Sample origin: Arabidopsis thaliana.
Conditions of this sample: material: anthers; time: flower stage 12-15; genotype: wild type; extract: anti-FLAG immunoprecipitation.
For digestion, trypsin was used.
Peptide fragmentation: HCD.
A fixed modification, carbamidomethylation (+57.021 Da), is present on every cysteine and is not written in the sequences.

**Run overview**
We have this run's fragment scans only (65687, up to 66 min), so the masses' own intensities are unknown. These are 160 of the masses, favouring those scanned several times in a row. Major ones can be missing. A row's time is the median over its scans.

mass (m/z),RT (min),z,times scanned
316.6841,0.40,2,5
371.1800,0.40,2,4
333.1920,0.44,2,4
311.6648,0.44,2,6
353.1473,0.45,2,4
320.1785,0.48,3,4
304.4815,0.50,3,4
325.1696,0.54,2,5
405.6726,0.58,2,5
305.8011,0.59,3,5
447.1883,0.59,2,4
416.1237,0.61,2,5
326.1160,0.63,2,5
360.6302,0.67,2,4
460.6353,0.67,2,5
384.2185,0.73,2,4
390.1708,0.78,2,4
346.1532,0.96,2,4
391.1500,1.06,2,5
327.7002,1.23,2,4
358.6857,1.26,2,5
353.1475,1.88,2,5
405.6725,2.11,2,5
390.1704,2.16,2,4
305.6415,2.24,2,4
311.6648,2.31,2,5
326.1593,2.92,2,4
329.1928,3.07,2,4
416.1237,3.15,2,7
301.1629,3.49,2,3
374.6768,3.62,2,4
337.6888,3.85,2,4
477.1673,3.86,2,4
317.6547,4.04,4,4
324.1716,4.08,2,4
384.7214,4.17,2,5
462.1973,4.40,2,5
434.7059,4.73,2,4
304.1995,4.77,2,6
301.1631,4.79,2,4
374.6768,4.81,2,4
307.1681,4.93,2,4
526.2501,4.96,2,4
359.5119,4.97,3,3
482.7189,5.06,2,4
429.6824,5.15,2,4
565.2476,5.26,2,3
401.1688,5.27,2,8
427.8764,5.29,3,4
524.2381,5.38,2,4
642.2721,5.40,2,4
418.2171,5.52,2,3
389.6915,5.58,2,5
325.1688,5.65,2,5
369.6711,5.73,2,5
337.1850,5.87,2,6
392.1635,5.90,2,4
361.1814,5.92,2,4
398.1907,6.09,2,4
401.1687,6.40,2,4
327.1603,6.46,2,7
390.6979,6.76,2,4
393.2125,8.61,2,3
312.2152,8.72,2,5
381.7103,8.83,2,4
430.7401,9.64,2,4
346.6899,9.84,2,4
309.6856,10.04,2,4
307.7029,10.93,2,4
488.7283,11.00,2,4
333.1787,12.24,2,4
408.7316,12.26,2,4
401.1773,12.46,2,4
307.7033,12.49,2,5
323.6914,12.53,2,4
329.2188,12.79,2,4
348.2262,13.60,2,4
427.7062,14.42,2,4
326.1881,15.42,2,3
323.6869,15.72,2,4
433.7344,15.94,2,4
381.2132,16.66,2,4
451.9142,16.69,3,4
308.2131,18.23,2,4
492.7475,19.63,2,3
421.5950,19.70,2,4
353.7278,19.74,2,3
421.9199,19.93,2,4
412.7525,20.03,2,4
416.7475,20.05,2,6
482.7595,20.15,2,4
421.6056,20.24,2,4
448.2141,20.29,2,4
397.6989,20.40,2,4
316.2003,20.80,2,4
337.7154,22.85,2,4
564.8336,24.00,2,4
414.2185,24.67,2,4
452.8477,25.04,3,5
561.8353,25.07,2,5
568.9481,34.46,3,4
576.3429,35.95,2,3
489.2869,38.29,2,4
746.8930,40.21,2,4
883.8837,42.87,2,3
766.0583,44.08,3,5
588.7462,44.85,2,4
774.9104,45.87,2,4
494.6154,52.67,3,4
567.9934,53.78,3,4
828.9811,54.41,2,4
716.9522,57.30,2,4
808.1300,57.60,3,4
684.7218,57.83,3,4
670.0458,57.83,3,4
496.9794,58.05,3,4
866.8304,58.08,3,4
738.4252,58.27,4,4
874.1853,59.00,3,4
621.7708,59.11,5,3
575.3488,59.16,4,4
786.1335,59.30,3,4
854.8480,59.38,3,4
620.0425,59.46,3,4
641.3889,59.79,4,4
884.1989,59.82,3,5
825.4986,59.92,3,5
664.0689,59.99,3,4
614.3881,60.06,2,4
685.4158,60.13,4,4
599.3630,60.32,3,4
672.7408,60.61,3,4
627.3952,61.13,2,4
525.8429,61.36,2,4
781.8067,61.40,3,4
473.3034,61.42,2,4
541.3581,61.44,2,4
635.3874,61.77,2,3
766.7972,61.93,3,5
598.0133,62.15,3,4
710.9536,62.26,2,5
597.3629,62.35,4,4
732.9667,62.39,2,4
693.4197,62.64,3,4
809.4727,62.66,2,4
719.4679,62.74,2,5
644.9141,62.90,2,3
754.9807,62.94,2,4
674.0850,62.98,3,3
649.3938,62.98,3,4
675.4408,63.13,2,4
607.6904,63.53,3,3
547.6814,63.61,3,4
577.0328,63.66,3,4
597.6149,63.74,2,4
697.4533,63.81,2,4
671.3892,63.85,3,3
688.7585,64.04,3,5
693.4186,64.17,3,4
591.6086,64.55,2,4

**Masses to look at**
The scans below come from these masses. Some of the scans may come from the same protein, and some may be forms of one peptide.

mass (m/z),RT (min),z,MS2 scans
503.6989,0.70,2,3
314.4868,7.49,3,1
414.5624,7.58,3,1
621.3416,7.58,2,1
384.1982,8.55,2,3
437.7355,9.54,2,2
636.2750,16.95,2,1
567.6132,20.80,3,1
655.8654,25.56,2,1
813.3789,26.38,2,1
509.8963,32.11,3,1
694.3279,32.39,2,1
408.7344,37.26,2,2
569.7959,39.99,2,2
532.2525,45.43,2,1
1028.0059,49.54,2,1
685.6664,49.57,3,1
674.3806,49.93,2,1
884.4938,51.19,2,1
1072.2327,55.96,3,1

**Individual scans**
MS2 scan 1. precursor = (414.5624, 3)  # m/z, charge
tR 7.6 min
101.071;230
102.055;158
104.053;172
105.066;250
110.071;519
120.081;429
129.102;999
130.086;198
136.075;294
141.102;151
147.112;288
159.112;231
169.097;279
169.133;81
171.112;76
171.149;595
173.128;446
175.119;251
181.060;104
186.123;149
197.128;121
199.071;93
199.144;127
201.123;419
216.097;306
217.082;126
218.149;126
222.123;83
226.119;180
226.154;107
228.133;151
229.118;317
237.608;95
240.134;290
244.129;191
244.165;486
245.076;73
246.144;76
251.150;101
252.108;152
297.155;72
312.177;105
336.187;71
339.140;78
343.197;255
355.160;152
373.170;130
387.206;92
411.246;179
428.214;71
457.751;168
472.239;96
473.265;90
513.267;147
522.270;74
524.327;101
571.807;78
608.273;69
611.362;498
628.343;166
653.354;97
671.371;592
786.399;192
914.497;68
Matched peaks: [(147.112, "y(1)"), (244.165, "y(2)"), (473.265, "y(4)"), (671.371, "y(6)"), (336.187, "y(6) 2+"), (786.399, "y(7)"), (914.497, "y(8)"), (457.751, "y(8) 2+"), (522.270, "y(9) 2+"), (571.807, "y(10) 2+"), (199.144, "b(2)"), (129.102, "y(1)-H2O"), (130.086, "y(1)-NH3"), (226.154, "y(2)-H2O"), (228.133, "y(4)-H2O 2+"), (653.354, "y(6)-H2O"), (513.267, "y(9)-H2O 2+"), (171.149, "a(2)"), (355.160, "internal EKD-H2O"), (373.170, "internal EKD"), (428.214, "internal PTTQ"), (472.239, "internal VEKD"), (101.071, "imm. Q"), (102.055, "imm. E")]
Hits: {"VVEKDPTTQPK": 0.99}

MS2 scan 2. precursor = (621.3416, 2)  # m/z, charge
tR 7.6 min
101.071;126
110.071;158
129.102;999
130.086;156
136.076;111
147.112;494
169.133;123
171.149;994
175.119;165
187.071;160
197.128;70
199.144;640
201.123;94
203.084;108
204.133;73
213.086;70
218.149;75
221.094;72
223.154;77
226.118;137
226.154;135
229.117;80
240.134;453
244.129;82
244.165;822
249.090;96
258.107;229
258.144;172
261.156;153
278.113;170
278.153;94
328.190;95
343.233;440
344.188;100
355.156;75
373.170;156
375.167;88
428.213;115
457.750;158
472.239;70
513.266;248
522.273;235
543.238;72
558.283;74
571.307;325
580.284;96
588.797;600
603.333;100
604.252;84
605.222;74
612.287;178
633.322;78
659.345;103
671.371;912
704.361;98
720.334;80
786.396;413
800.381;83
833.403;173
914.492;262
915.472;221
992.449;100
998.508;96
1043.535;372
Same neutral mass as scan 1, at another charge and at about the same time. The peaks in common include scan 1's b(2), y(1), y(2), y(6), y(7), y(8), y(8) 2+ and y(9) 2+.
Matched peaks: [(147.112, "y(1)"), (244.165, "y(2)"), (671.371, "y(6)"), (786.396, "y(7)"), (914.492, "y(8)"), (457.750, "y(8) 2+"), (1043.535, "y(9)"), (522.273, "y(9) 2+"), (199.144, "b(2)"), (571.307, "b(5)"), (998.508, "b(9)"), (129.102, "y(1)-H2O"), (130.086, "y(1)-NH3"), (226.154, "y(2)-H2O"), (513.266, "y(9)-H2O 2+"), (171.149, "a(2)"), (201.123, "internal VE-CO"), (213.086, "internal DP"), (226.118, "internal QP"), (229.117, "internal VE"), (240.134, "internal EK-H2O"), (244.129, "internal KD"), (258.144, "internal EK"), (373.170, "internal EKD"), (428.213, "internal PTTQ"), (472.239, "internal VEKD"), (101.071, "imm. Q")]
Hits: {"VVEKDPTTQPK": 0.99}

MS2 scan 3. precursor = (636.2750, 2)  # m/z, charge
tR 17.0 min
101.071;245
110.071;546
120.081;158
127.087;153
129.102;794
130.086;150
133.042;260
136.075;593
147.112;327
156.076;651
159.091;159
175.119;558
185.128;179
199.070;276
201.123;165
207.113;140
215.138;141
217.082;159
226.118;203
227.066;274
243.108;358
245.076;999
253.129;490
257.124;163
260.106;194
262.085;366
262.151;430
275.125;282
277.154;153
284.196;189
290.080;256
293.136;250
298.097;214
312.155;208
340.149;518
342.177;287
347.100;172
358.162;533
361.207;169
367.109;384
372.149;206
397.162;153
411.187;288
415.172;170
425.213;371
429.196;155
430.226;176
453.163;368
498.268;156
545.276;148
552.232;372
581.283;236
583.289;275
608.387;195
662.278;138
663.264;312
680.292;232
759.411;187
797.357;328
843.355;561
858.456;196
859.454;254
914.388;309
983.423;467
Matched peaks: [(156.076, "y(1)"), (293.136, "y(2)"), (453.163, "y(3)"), (552.232, "y(4)"), (680.292, "y(5)"), (843.355, "y(6)"), (914.388, "y(7)"), (245.076, "b(2)"), (358.162, "b(3)"), (429.196, "b(4)"), (275.125, "y(2)-H2O"), (663.264, "y(5)-NH3"), (227.066, "b(2)-H2O"), (340.149, "b(3)-H2O"), (411.187, "b(4)-H2O"), (217.082, "a(2)"), (397.162, "internal VCH"), (101.071, "imm. Q"), (110.071, "imm. H"), (133.042, "imm. C(cam)"), (136.075, "imm. Y")]
Hits: {"EDLAYQVCHH": 0.99}

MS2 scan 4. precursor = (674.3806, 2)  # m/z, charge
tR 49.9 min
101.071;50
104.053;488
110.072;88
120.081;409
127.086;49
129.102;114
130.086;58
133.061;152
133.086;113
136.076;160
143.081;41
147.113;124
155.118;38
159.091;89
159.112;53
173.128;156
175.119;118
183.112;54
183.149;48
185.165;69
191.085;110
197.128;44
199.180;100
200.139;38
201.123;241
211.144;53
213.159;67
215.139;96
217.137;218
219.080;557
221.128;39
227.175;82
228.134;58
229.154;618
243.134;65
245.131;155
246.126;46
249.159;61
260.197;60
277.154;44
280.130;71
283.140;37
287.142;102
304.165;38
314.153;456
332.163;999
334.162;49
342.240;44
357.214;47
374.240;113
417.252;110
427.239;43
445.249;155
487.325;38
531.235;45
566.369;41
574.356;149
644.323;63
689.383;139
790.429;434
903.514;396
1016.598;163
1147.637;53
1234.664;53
Matched peaks: [(147.113, "y(1)"), (260.197, "y(2)"), (374.240, "y(3)"), (487.325, "y(4)"), (574.356, "y(5)"), (689.383, "y(6)"), (790.429, "y(7)"), (903.514, "y(8)"), (1016.598, "y(9)"), (1147.637, "y(10)"), (1234.664, "y(11)"), (201.123, "b(2)"), (332.163, "b(3)"), (445.249, "b(4)"), (129.102, "y(1)-H2O"), (130.086, "y(1)-NH3"), (357.214, "y(3)-NH3"), (183.112, "b(2)-H2O"), (314.153, "b(3)-H2O"), (427.239, "b(4)-H2O"), (173.128, "a(2)"), (304.165, "a(3)"), (417.252, "a(4)"), (191.085, "internal SM-CO"), (197.128, "internal LT-H2O"), (199.180, "internal LL-CO"), (200.139, "internal LN-CO"), (215.139, "internal LT"), (217.137, "internal ML-CO"), (219.080, "internal SM"), (227.175, "internal LL"), (228.134, "internal LN"), (245.131, "internal ML"), (104.053, "imm. M")]
Hits: {"LSMLLTDSLNIK": 0.99}

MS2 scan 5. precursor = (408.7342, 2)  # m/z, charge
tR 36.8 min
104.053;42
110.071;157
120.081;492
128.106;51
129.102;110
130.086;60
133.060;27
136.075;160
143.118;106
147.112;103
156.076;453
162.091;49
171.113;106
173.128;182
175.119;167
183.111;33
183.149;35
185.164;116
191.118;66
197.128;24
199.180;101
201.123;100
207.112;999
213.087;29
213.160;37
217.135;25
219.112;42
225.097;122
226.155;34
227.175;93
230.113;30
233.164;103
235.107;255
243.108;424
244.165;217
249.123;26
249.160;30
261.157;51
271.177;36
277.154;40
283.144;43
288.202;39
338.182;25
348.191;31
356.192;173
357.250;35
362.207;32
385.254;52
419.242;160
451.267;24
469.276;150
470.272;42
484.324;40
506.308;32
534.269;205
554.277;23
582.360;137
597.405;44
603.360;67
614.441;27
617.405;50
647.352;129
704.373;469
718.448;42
Matched peaks: [(156.076, "y(1)"), (243.108, "y(2)"), (356.192, "y(3)"), (469.276, "y(4)"), (582.360, "y(5)"), (235.107, "b(2)"), (348.191, "b(3)"), (225.097, "y(2)-H2O"), (338.182, "y(3)-H2O"), (451.267, "y(4)-H2O"), (207.112, "a(2)"), (173.128, "internal LS-CO"), (183.111, "internal LS-H2O"), (199.180, "internal IL-CO"), (201.123, "internal LS"), (227.175, "internal IL"), (233.164, "internal FI-CO"), (261.157, "internal FI"), (110.071, "imm. H"), (120.081, "imm. F")]
Hits: {"SFILLSH": 0.90}

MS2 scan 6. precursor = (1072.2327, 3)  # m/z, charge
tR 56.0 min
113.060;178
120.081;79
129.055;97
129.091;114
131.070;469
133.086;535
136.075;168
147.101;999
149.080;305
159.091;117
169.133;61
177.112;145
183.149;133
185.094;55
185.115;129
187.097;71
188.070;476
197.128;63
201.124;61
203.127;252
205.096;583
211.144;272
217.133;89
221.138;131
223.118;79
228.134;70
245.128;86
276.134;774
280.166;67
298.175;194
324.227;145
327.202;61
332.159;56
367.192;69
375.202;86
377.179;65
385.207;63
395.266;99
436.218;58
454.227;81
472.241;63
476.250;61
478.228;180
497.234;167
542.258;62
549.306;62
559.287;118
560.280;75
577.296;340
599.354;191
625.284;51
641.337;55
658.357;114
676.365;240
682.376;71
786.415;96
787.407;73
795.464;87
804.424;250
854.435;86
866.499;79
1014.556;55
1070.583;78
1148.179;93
Matched peaks: no assignments
Hits: unidentified

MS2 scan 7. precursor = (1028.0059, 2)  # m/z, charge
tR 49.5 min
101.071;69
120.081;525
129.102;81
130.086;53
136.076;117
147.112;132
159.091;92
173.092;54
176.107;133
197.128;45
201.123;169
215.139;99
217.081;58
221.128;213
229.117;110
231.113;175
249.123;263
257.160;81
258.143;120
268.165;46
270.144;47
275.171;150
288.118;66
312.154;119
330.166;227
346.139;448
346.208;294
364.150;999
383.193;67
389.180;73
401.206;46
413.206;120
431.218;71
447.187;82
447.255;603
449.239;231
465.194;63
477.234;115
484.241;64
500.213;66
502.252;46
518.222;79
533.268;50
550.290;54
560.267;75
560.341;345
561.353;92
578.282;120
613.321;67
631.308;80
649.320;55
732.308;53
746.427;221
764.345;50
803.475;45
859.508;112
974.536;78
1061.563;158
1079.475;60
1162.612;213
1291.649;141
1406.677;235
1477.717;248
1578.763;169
Matched peaks: [(147.112, "y(1)"), (275.171, "y(2)"), (346.208, "y(3)"), (447.255, "y(4)"), (560.341, "y(5)"), (859.508, "y(7)"), (974.536, "y(8)"), (1061.563, "y(9)"), (1162.612, "y(10)"), (1291.649, "y(11)"), (1406.677, "y(12)"), (1477.717, "y(13)"), (1578.763, "y(14)"), (249.123, "b(2)"), (364.150, "b(3)"), (477.234, "b(4)"), (578.282, "b(5)"), (649.320, "b(6)"), (764.345, "b(7)"), (129.102, "y(1)-H2O"), (130.086, "y(1)-NH3"), (257.160, "y(2)-H2O"), (258.143, "y(2)-NH3"), (231.113, "b(2)-H2O"), (346.139, "b(3)-H2O"), (560.267, "b(5)-H2O"), (631.308, "b(6)-H2O"), (221.128, "a(2)"), (449.239, "a(4)"), (550.290, "a(5)"), (173.092, "internal TA"), (197.128, "internal LT-H2O"), (201.123, "internal DL-CO"), (215.139, "internal LT"), (217.081, "internal TD"), (229.117, "internal DL"), (288.118, "internal TAD"), (312.154, "internal TDL-H2O"), (330.166, "internal TDL"), (401.206, "internal DLTA"), (101.071, "imm. Q"), (120.081, "imm. F"), (159.091, "imm. W")]
Hits: {"FTDLTADETSDLWLTAQK": 0.90}

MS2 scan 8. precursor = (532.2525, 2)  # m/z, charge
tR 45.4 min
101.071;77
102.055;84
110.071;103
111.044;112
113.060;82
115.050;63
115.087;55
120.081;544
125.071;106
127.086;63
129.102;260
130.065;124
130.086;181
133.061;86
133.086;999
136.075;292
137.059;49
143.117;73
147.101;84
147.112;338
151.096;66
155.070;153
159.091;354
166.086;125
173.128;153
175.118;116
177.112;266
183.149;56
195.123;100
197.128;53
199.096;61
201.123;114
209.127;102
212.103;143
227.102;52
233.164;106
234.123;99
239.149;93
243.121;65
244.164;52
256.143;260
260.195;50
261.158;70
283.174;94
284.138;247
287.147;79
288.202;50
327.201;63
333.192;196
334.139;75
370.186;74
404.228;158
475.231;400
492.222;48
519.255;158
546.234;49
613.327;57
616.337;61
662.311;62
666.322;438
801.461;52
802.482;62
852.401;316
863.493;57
Matched peaks: [(147.112, "y(1)"), (333.192, "y(2)"), (404.228, "y(3)"), (519.255, "y(4)"), (666.322, "y(5)"), (852.401, "y(6)"), (475.231, "y(7) 2+"), (115.050, "b(2)"), (212.103, "b(3)"), (129.102, "y(1)-H2O"), (130.086, "y(1)-NH3"), (334.139, "internal FDA"), (546.234, "internal PWFD"), (120.081, "imm. F"), (159.091, "imm. W")]
Hits: {"GGPWFDAWK": 0.99}

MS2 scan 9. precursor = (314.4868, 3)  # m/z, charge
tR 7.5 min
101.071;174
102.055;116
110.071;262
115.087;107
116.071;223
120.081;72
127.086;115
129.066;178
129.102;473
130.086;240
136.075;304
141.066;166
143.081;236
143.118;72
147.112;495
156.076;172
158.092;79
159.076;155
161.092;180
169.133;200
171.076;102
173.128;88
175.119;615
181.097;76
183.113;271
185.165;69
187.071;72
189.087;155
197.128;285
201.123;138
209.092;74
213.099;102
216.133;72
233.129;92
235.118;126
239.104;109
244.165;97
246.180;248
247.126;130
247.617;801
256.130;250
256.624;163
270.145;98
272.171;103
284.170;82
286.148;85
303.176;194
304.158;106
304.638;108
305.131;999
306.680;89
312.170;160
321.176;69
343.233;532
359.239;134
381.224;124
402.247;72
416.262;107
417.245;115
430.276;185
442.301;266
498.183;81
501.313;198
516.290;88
Matched peaks: [(147.112, "y(1)"), (284.170, "y(2)"), (381.224, "y(3)"), (321.176, "y(5) 2+"), (187.071, "b(2)"), (129.102, "y(1)-H2O"), (130.086, "y(1)-NH3"), (159.076, "a(2)"), (102.055, "imm. E"), (110.071, "imm. H"), (136.075, "imm. Y")]
Hits: {"GENPYPHK": 0.90}

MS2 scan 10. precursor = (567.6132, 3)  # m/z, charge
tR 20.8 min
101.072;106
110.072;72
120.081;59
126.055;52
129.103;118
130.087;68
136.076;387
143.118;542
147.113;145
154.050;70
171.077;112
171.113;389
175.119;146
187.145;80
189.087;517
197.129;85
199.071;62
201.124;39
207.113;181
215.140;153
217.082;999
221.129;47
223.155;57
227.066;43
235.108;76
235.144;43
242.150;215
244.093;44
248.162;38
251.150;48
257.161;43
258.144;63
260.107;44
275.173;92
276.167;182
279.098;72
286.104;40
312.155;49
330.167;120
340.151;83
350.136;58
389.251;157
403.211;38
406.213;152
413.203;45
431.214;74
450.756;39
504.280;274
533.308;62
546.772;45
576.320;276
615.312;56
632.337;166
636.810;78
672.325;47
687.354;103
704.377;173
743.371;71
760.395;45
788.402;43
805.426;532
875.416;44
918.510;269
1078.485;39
Matched peaks: [(147.113, "y(1)"), (248.162, "y(2)"), (636.810, "y(10) 2+"), (672.325, "y(11) 2+"), (129.103, "y(1)-H2O"), (130.087, "y(1)-NH3"), (704.377, "y(6)-H2O"), (546.772, "y(9)-NH3 2+"), (227.066, "b(2)-H2O"), (340.151, "b(3)-H2O"), (217.082, "a(2)"), (330.167, "a(3)"), (101.072, "imm. Q"), (110.072, "imm. H"), (136.076, "imm. Y")]
Hits: {"EDLAYQVCHHSITK": 0.55, "TLDDGFSWRKYGQK": 0.15}
Another sequence also explains some of the peaks.
Likely also present: SEITQGLMQK [z=2] - y(2) 275.173, y(3) 406.213, b(4) 431.214, y(5) 576.320, y(7) 805.426, y(8) 918.510

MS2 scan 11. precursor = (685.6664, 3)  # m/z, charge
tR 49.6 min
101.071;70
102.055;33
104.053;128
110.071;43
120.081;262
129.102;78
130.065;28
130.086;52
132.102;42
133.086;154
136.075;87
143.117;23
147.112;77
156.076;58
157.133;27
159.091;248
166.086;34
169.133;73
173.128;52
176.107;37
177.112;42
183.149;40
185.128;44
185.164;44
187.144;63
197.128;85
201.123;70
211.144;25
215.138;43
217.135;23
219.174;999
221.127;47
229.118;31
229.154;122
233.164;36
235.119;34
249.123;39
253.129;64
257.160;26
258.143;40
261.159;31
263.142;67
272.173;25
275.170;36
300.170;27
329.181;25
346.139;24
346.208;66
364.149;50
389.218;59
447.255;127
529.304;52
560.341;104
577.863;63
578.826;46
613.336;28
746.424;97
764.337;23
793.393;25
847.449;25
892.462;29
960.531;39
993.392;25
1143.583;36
Same neutral mass as scan 7, at another charge and at about the same time. The peaks in common include scan 7's b(2), b(3), b(7), y(1), y(2), y(3), y(4) and y(5).
Matched peaks: [(147.112, "y(1)"), (275.170, "y(2)"), (346.208, "y(3)"), (447.255, "y(4)"), (560.341, "y(5)"), (746.424, "y(6)"), (249.123, "b(2)"), (364.149, "b(3)"), (764.337, "b(7)"), (129.102, "y(1)-H2O"), (130.086, "y(1)-NH3"), (257.160, "y(2)-H2O"), (258.143, "y(2)-NH3"), (329.181, "y(3)-NH3"), (346.139, "b(3)-H2O"), (221.127, "a(2)"), (101.071, "imm. Q"), (102.055, "imm. E"), (120.081, "imm. F"), (159.091, "imm. W")]
Hits: {"FTDLTADETSDLWLTAQK": 0.99}

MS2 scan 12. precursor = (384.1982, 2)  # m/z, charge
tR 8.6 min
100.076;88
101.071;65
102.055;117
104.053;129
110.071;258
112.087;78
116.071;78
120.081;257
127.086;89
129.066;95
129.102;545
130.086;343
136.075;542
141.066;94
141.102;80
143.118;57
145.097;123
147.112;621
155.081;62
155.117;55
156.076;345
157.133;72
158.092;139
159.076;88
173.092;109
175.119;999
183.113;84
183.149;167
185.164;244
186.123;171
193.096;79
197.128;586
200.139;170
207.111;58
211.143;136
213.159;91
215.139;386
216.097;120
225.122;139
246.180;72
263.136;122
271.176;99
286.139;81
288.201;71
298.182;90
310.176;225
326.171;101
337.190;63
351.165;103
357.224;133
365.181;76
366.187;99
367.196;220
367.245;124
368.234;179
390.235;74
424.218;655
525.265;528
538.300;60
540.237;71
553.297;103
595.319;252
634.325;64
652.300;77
Matched peaks: [(147.112, "y(1)"), (310.176, "y(2)"), (367.196, "y(3)"), (424.218, "y(4)"), (525.265, "y(5)"), (263.136, "y(5) 2+"), (129.102, "y(1)-H2O"), (130.086, "y(1)-NH3"), (225.122, "b(2)-H2O"), (326.171, "b(3)-H2O"), (102.055, "a(1)"), (215.139, "a(2)"), (216.097, "internal TGG"), (136.075, "imm. Y")]
Hits: {"ELTGGYK": 0.90}

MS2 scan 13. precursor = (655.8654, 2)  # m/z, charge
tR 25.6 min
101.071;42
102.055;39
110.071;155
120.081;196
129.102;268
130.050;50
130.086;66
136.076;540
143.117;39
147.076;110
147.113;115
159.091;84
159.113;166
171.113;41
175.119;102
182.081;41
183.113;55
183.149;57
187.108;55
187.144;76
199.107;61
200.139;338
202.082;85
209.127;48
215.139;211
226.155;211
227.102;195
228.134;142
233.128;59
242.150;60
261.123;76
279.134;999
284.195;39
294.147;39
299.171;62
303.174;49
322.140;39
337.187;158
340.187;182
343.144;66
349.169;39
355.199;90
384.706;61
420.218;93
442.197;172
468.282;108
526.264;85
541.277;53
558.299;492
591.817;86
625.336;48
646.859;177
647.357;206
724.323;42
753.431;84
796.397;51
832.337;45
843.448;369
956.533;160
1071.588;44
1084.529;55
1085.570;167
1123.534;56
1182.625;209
Matched peaks: [(175.119, "y(1)"), (558.299, "y(5)"), (843.448, "y(7)"), (956.533, "y(8)"), (1085.570, "y(9)"), (1182.625, "y(10)"), (591.817, "y(10) 2+"), (226.155, "b(2)"), (355.199, "b(3)"), (468.282, "b(4)"), (753.431, "b(6)"), (541.277, "y(5)-NH3"), (209.127, "b(2)-NH3"), (337.187, "b(3)-H2O"), (646.859, "precursor-H2O 2+"), (647.357, "precursor-NH3 2+"), (340.187, "internal PEI"), (526.264, "internal PEIW"), (625.336, "internal PEIWV"), (101.071, "imm. Q"), (102.055, "imm. E"), (159.091, "imm. W")]
Hits: {"KPEIWVPGQTR": 0.99}

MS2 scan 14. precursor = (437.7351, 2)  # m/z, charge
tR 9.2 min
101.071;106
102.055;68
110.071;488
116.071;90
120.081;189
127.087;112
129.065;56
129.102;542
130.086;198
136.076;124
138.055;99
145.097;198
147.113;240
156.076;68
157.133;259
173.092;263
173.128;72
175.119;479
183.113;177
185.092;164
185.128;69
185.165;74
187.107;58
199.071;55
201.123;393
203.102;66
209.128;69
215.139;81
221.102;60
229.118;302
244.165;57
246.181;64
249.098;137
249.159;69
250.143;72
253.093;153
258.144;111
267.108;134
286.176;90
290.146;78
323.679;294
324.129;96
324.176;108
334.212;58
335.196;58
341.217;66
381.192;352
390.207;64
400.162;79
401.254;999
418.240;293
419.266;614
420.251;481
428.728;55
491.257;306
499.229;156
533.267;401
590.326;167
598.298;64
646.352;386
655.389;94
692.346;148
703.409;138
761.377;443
Matched peaks: [(175.119, "y(1)"), (290.146, "y(2)"), (418.240, "y(3)"), (533.267, "y(4)"), (646.352, "y(5)"), (323.679, "y(5) 2+"), (761.377, "y(6)"), (381.192, "y(6) 2+"), (229.118, "b(2)"), (201.123, "a(2)"), (428.728, "precursor-H2O 2+")]
Hits: {"LDLDKDR": 0.98}

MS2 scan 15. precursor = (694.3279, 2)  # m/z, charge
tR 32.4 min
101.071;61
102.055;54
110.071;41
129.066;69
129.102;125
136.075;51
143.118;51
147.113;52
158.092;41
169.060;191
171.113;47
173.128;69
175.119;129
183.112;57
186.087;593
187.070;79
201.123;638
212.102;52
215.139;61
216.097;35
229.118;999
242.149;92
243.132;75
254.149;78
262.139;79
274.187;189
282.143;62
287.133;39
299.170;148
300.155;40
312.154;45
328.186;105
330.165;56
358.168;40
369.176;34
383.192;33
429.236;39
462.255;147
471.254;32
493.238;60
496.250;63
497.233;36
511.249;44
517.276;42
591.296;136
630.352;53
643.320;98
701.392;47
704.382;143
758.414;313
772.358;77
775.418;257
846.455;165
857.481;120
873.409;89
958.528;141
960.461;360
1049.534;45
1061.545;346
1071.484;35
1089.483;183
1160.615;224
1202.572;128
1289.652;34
Matched peaks: [(175.119, "y(1)"), (496.250, "y(4)"), (643.320, "y(5)"), (772.358, "y(6)"), (873.409, "y(7)"), (1089.483, "y(9)"), (1202.572, "y(10)"), (186.087, "b(2)"), (299.170, "b(3)"), (169.060, "b(2)-NH3"), (282.143, "b(3)-NH3"), (497.233, "b(5)-H2O"), (158.092, "a(2)"), (312.154, "internal LES-H2O"), (330.165, "internal LES"), (101.071, "imm. Q"), (102.055, "imm. E")]
Hits: {"GQLESTEFSFSR": 0.99}
Likely also present: VEVTNAAIESLDK [z=2] - y(1) 147.113, b(2) 229.118, y(2) 262.139, b(3) 328.186, b(4) 429.236, y(4) 462.255, y(5) 591.296, y(6) 704.382, y(7) 775.418, y(8) 846.455, y(10) 1061.545, y(11) 1160.615, y(12) 1289.652

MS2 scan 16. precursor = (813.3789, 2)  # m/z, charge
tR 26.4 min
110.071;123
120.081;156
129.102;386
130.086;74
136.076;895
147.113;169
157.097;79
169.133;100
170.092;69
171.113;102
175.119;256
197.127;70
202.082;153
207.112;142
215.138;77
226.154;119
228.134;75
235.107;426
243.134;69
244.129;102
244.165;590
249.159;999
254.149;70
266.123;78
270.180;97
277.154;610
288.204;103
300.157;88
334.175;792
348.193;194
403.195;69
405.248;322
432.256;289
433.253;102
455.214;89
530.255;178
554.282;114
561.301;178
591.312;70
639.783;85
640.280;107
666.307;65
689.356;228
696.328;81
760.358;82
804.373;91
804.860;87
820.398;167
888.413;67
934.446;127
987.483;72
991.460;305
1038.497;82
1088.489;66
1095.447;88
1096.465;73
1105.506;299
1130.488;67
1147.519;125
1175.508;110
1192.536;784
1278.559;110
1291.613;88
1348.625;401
Matched peaks: [(147.113, "y(1)"), (244.165, "y(2)"), (760.358, "y(6)"), (888.413, "y(7)"), (987.483, "y(8)"), (1147.519, "y(9)"), (1278.559, "y(10)"), (639.783, "y(10) 2+"), (696.328, "y(11) 2+"), (235.107, "b(2)"), (348.193, "b(3)"), (129.102, "y(1)-H2O"), (130.086, "y(1)-NH3"), (226.154, "y(2)-H2O"), (1130.488, "y(9)-NH3"), (207.112, "a(2)"), (804.373, "precursor-H2O 2+"), (804.860, "precursor-NH3 2+"), (110.071, "imm. H"), (136.076, "imm. Y"), (640.280, "y(10) 2+ M+1")]
Hits: {"YAIMCVQHDYTPK": 0.99}

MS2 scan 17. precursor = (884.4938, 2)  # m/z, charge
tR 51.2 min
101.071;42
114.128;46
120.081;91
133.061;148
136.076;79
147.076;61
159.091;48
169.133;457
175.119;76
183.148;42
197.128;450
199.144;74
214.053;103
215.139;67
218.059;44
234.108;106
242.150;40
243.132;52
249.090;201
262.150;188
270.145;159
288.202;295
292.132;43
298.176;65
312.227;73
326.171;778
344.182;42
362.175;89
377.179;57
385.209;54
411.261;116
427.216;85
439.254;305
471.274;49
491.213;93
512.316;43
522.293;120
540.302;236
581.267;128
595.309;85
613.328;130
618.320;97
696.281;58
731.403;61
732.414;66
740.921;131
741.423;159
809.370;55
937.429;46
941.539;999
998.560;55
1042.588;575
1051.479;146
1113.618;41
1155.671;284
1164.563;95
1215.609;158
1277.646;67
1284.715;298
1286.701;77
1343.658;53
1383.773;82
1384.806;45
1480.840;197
Matched peaks: [(175.119, "y(1)"), (288.202, "y(2)"), (618.320, "y(5)"), (731.403, "y(6)"), (941.539, "y(8)"), (471.274, "y(8) 2+"), (1042.588, "y(9)"), (1155.671, "y(10)"), (1284.715, "y(11)"), (1383.773, "y(12)"), (1480.840, "y(13)"), (740.921, "y(13) 2+"), (385.209, "b(4)"), (732.414, "y(13)-NH3 2+"), (270.145, "b(3)-H2O"), (595.309, "b(6)-H2O"), (147.076, "a(2)"), (298.176, "internal SIP"), (326.171, "internal PVE"), (344.182, "internal EIT"), (439.254, "internal IPVE"), (540.302, "internal PVEIT"), (101.071, "imm. Q"), (741.423, "y(13) 2+ M+1")]
Hits: {"SSIPVEITPIIQSDLR": 0.99}

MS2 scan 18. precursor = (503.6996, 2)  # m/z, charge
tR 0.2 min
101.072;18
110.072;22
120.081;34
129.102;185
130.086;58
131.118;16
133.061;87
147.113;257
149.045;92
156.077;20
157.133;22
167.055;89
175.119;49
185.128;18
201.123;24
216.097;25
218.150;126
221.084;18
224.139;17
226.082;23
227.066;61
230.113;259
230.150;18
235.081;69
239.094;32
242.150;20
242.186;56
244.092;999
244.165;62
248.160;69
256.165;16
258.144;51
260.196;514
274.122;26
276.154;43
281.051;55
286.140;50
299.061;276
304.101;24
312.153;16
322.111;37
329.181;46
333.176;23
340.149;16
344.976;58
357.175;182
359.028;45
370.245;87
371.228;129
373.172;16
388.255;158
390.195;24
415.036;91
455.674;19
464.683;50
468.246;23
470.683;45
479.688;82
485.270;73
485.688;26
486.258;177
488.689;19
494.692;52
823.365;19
Matched peaks: no assignments
Hits: not identified

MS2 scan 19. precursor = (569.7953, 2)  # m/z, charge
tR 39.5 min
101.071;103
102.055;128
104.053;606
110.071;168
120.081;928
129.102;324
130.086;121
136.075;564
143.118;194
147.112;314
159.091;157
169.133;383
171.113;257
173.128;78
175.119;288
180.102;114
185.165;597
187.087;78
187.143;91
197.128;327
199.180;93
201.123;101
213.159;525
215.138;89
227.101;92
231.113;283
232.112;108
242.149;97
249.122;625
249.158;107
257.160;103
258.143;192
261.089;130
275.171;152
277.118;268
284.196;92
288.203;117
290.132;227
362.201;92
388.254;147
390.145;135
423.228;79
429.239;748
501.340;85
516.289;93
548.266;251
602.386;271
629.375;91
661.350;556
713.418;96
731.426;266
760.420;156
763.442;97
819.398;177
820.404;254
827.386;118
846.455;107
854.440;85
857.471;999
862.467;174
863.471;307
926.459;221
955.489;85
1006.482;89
Matched peaks: [(147.112, "y(1)"), (275.171, "y(2)"), (388.254, "y(3)"), (501.340, "y(4)"), (602.386, "y(5)"), (731.426, "y(6)"), (862.467, "y(7)"), (277.118, "b(2)"), (129.102, "y(1)-H2O"), (130.086, "y(1)-NH3"), (257.160, "y(2)-H2O"), (258.143, "y(2)-NH3"), (713.418, "y(6)-H2O"), (423.228, "y(7)-NH3 2+"), (390.145, "b(3)-H2O"), (102.055, "a(1)"), (249.122, "a(2)"), (101.071, "imm. Q"), (104.053, "imm. M"), (120.081, "imm. F")]
Hits: {"EFMETLLQK": 0.99}

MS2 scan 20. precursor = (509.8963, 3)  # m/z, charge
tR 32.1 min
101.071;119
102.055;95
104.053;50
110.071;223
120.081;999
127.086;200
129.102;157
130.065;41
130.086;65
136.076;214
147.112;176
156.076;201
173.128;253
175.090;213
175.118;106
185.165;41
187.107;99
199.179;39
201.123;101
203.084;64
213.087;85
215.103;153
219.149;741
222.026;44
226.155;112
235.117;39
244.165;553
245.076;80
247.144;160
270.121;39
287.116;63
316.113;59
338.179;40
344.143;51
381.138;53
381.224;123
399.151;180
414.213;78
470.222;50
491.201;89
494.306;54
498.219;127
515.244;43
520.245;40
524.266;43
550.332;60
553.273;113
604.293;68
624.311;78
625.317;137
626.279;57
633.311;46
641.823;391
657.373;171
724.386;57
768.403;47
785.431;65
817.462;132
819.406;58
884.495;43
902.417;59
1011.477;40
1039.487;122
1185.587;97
Matched peaks: [(175.118, "y(1)"), (338.179, "y(2)"), (553.273, "y(4)"), (624.311, "y(5)"), (201.123, "b(2)"), (173.128, "a(2)"), (101.071, "imm. Q"), (102.055, "imm. E"), (104.053, "imm. M"), (136.076, "imm. Y")]
Hits: {"SIQEMADEASQYR": 0.90}

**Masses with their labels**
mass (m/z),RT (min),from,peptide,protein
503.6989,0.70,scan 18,not assigned,-
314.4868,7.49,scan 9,GENPYPHK,At3g11710
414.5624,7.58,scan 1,VVEKDPTTQPK,CDI
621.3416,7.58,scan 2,VVEKDPTTQPK,CDI
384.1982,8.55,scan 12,ELTGGYK,At3g11710
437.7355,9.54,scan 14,LDLDKDR,FHIT
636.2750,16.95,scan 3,EDLAYQVCHH,CDI
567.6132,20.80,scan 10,EDLAYQVCHHSITK (uncertain),"CDI, if the peptide is right"
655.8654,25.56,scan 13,KPEIWVPGQTR,At3g11710
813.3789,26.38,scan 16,YAIMCVQHDYTPK,CDI
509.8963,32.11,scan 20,SIQEMADEASQYR,FHIT
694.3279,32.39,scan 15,GQLESTEFSFSR,CDI
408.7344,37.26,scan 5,SFILLSH,At3g11710 (or a close relative)
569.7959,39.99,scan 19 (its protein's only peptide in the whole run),EFMETLLQK,hypothetical protein (A0A7G2FD53) (rests on one peptide)
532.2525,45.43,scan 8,GGPWFDAWK,CDI
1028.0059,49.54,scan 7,FTDLTADETSDLWLTAQK,FHIT
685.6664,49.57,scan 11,FTDLTADETSDLWLTAQK,FHIT
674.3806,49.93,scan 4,LSMLLTDSLNIK,At3g11710
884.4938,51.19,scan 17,SSIPVEITPIIQSDLR,CDI
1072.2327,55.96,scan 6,not assigned,-

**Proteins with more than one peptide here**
- Scans 1, 2, 3, 8, 15, 16 and 17: 6 peptides of Protein CDI (CDI, Q9XIP8). These scans cover residues 33-42, 48-63, 73-84, 121-133, 207-217 and 224-232 of its 259 residues. Scan 10 may belong here too.
- Scans 4, 5, 9, 12 and 13: 5 peptides of Lysine--tRNA ligase, cytoplasmic (At3g11710, Q9ZPI1). These scans cover residues 105-112, 217-223, 239-249, 400-406 and 588-599 of its 626 residues. 1 of the peptides could also come from a close relative.
- Scans 7, 11, 14 and 20: 3 peptides of Bifunctional bis(5'-adenosyl)-triphosphatase/adenylylsulfatase FHIT (FHIT, F4KEV7). These scans cover residues 72-89, 153-159 and 163-175 of its 180 residues.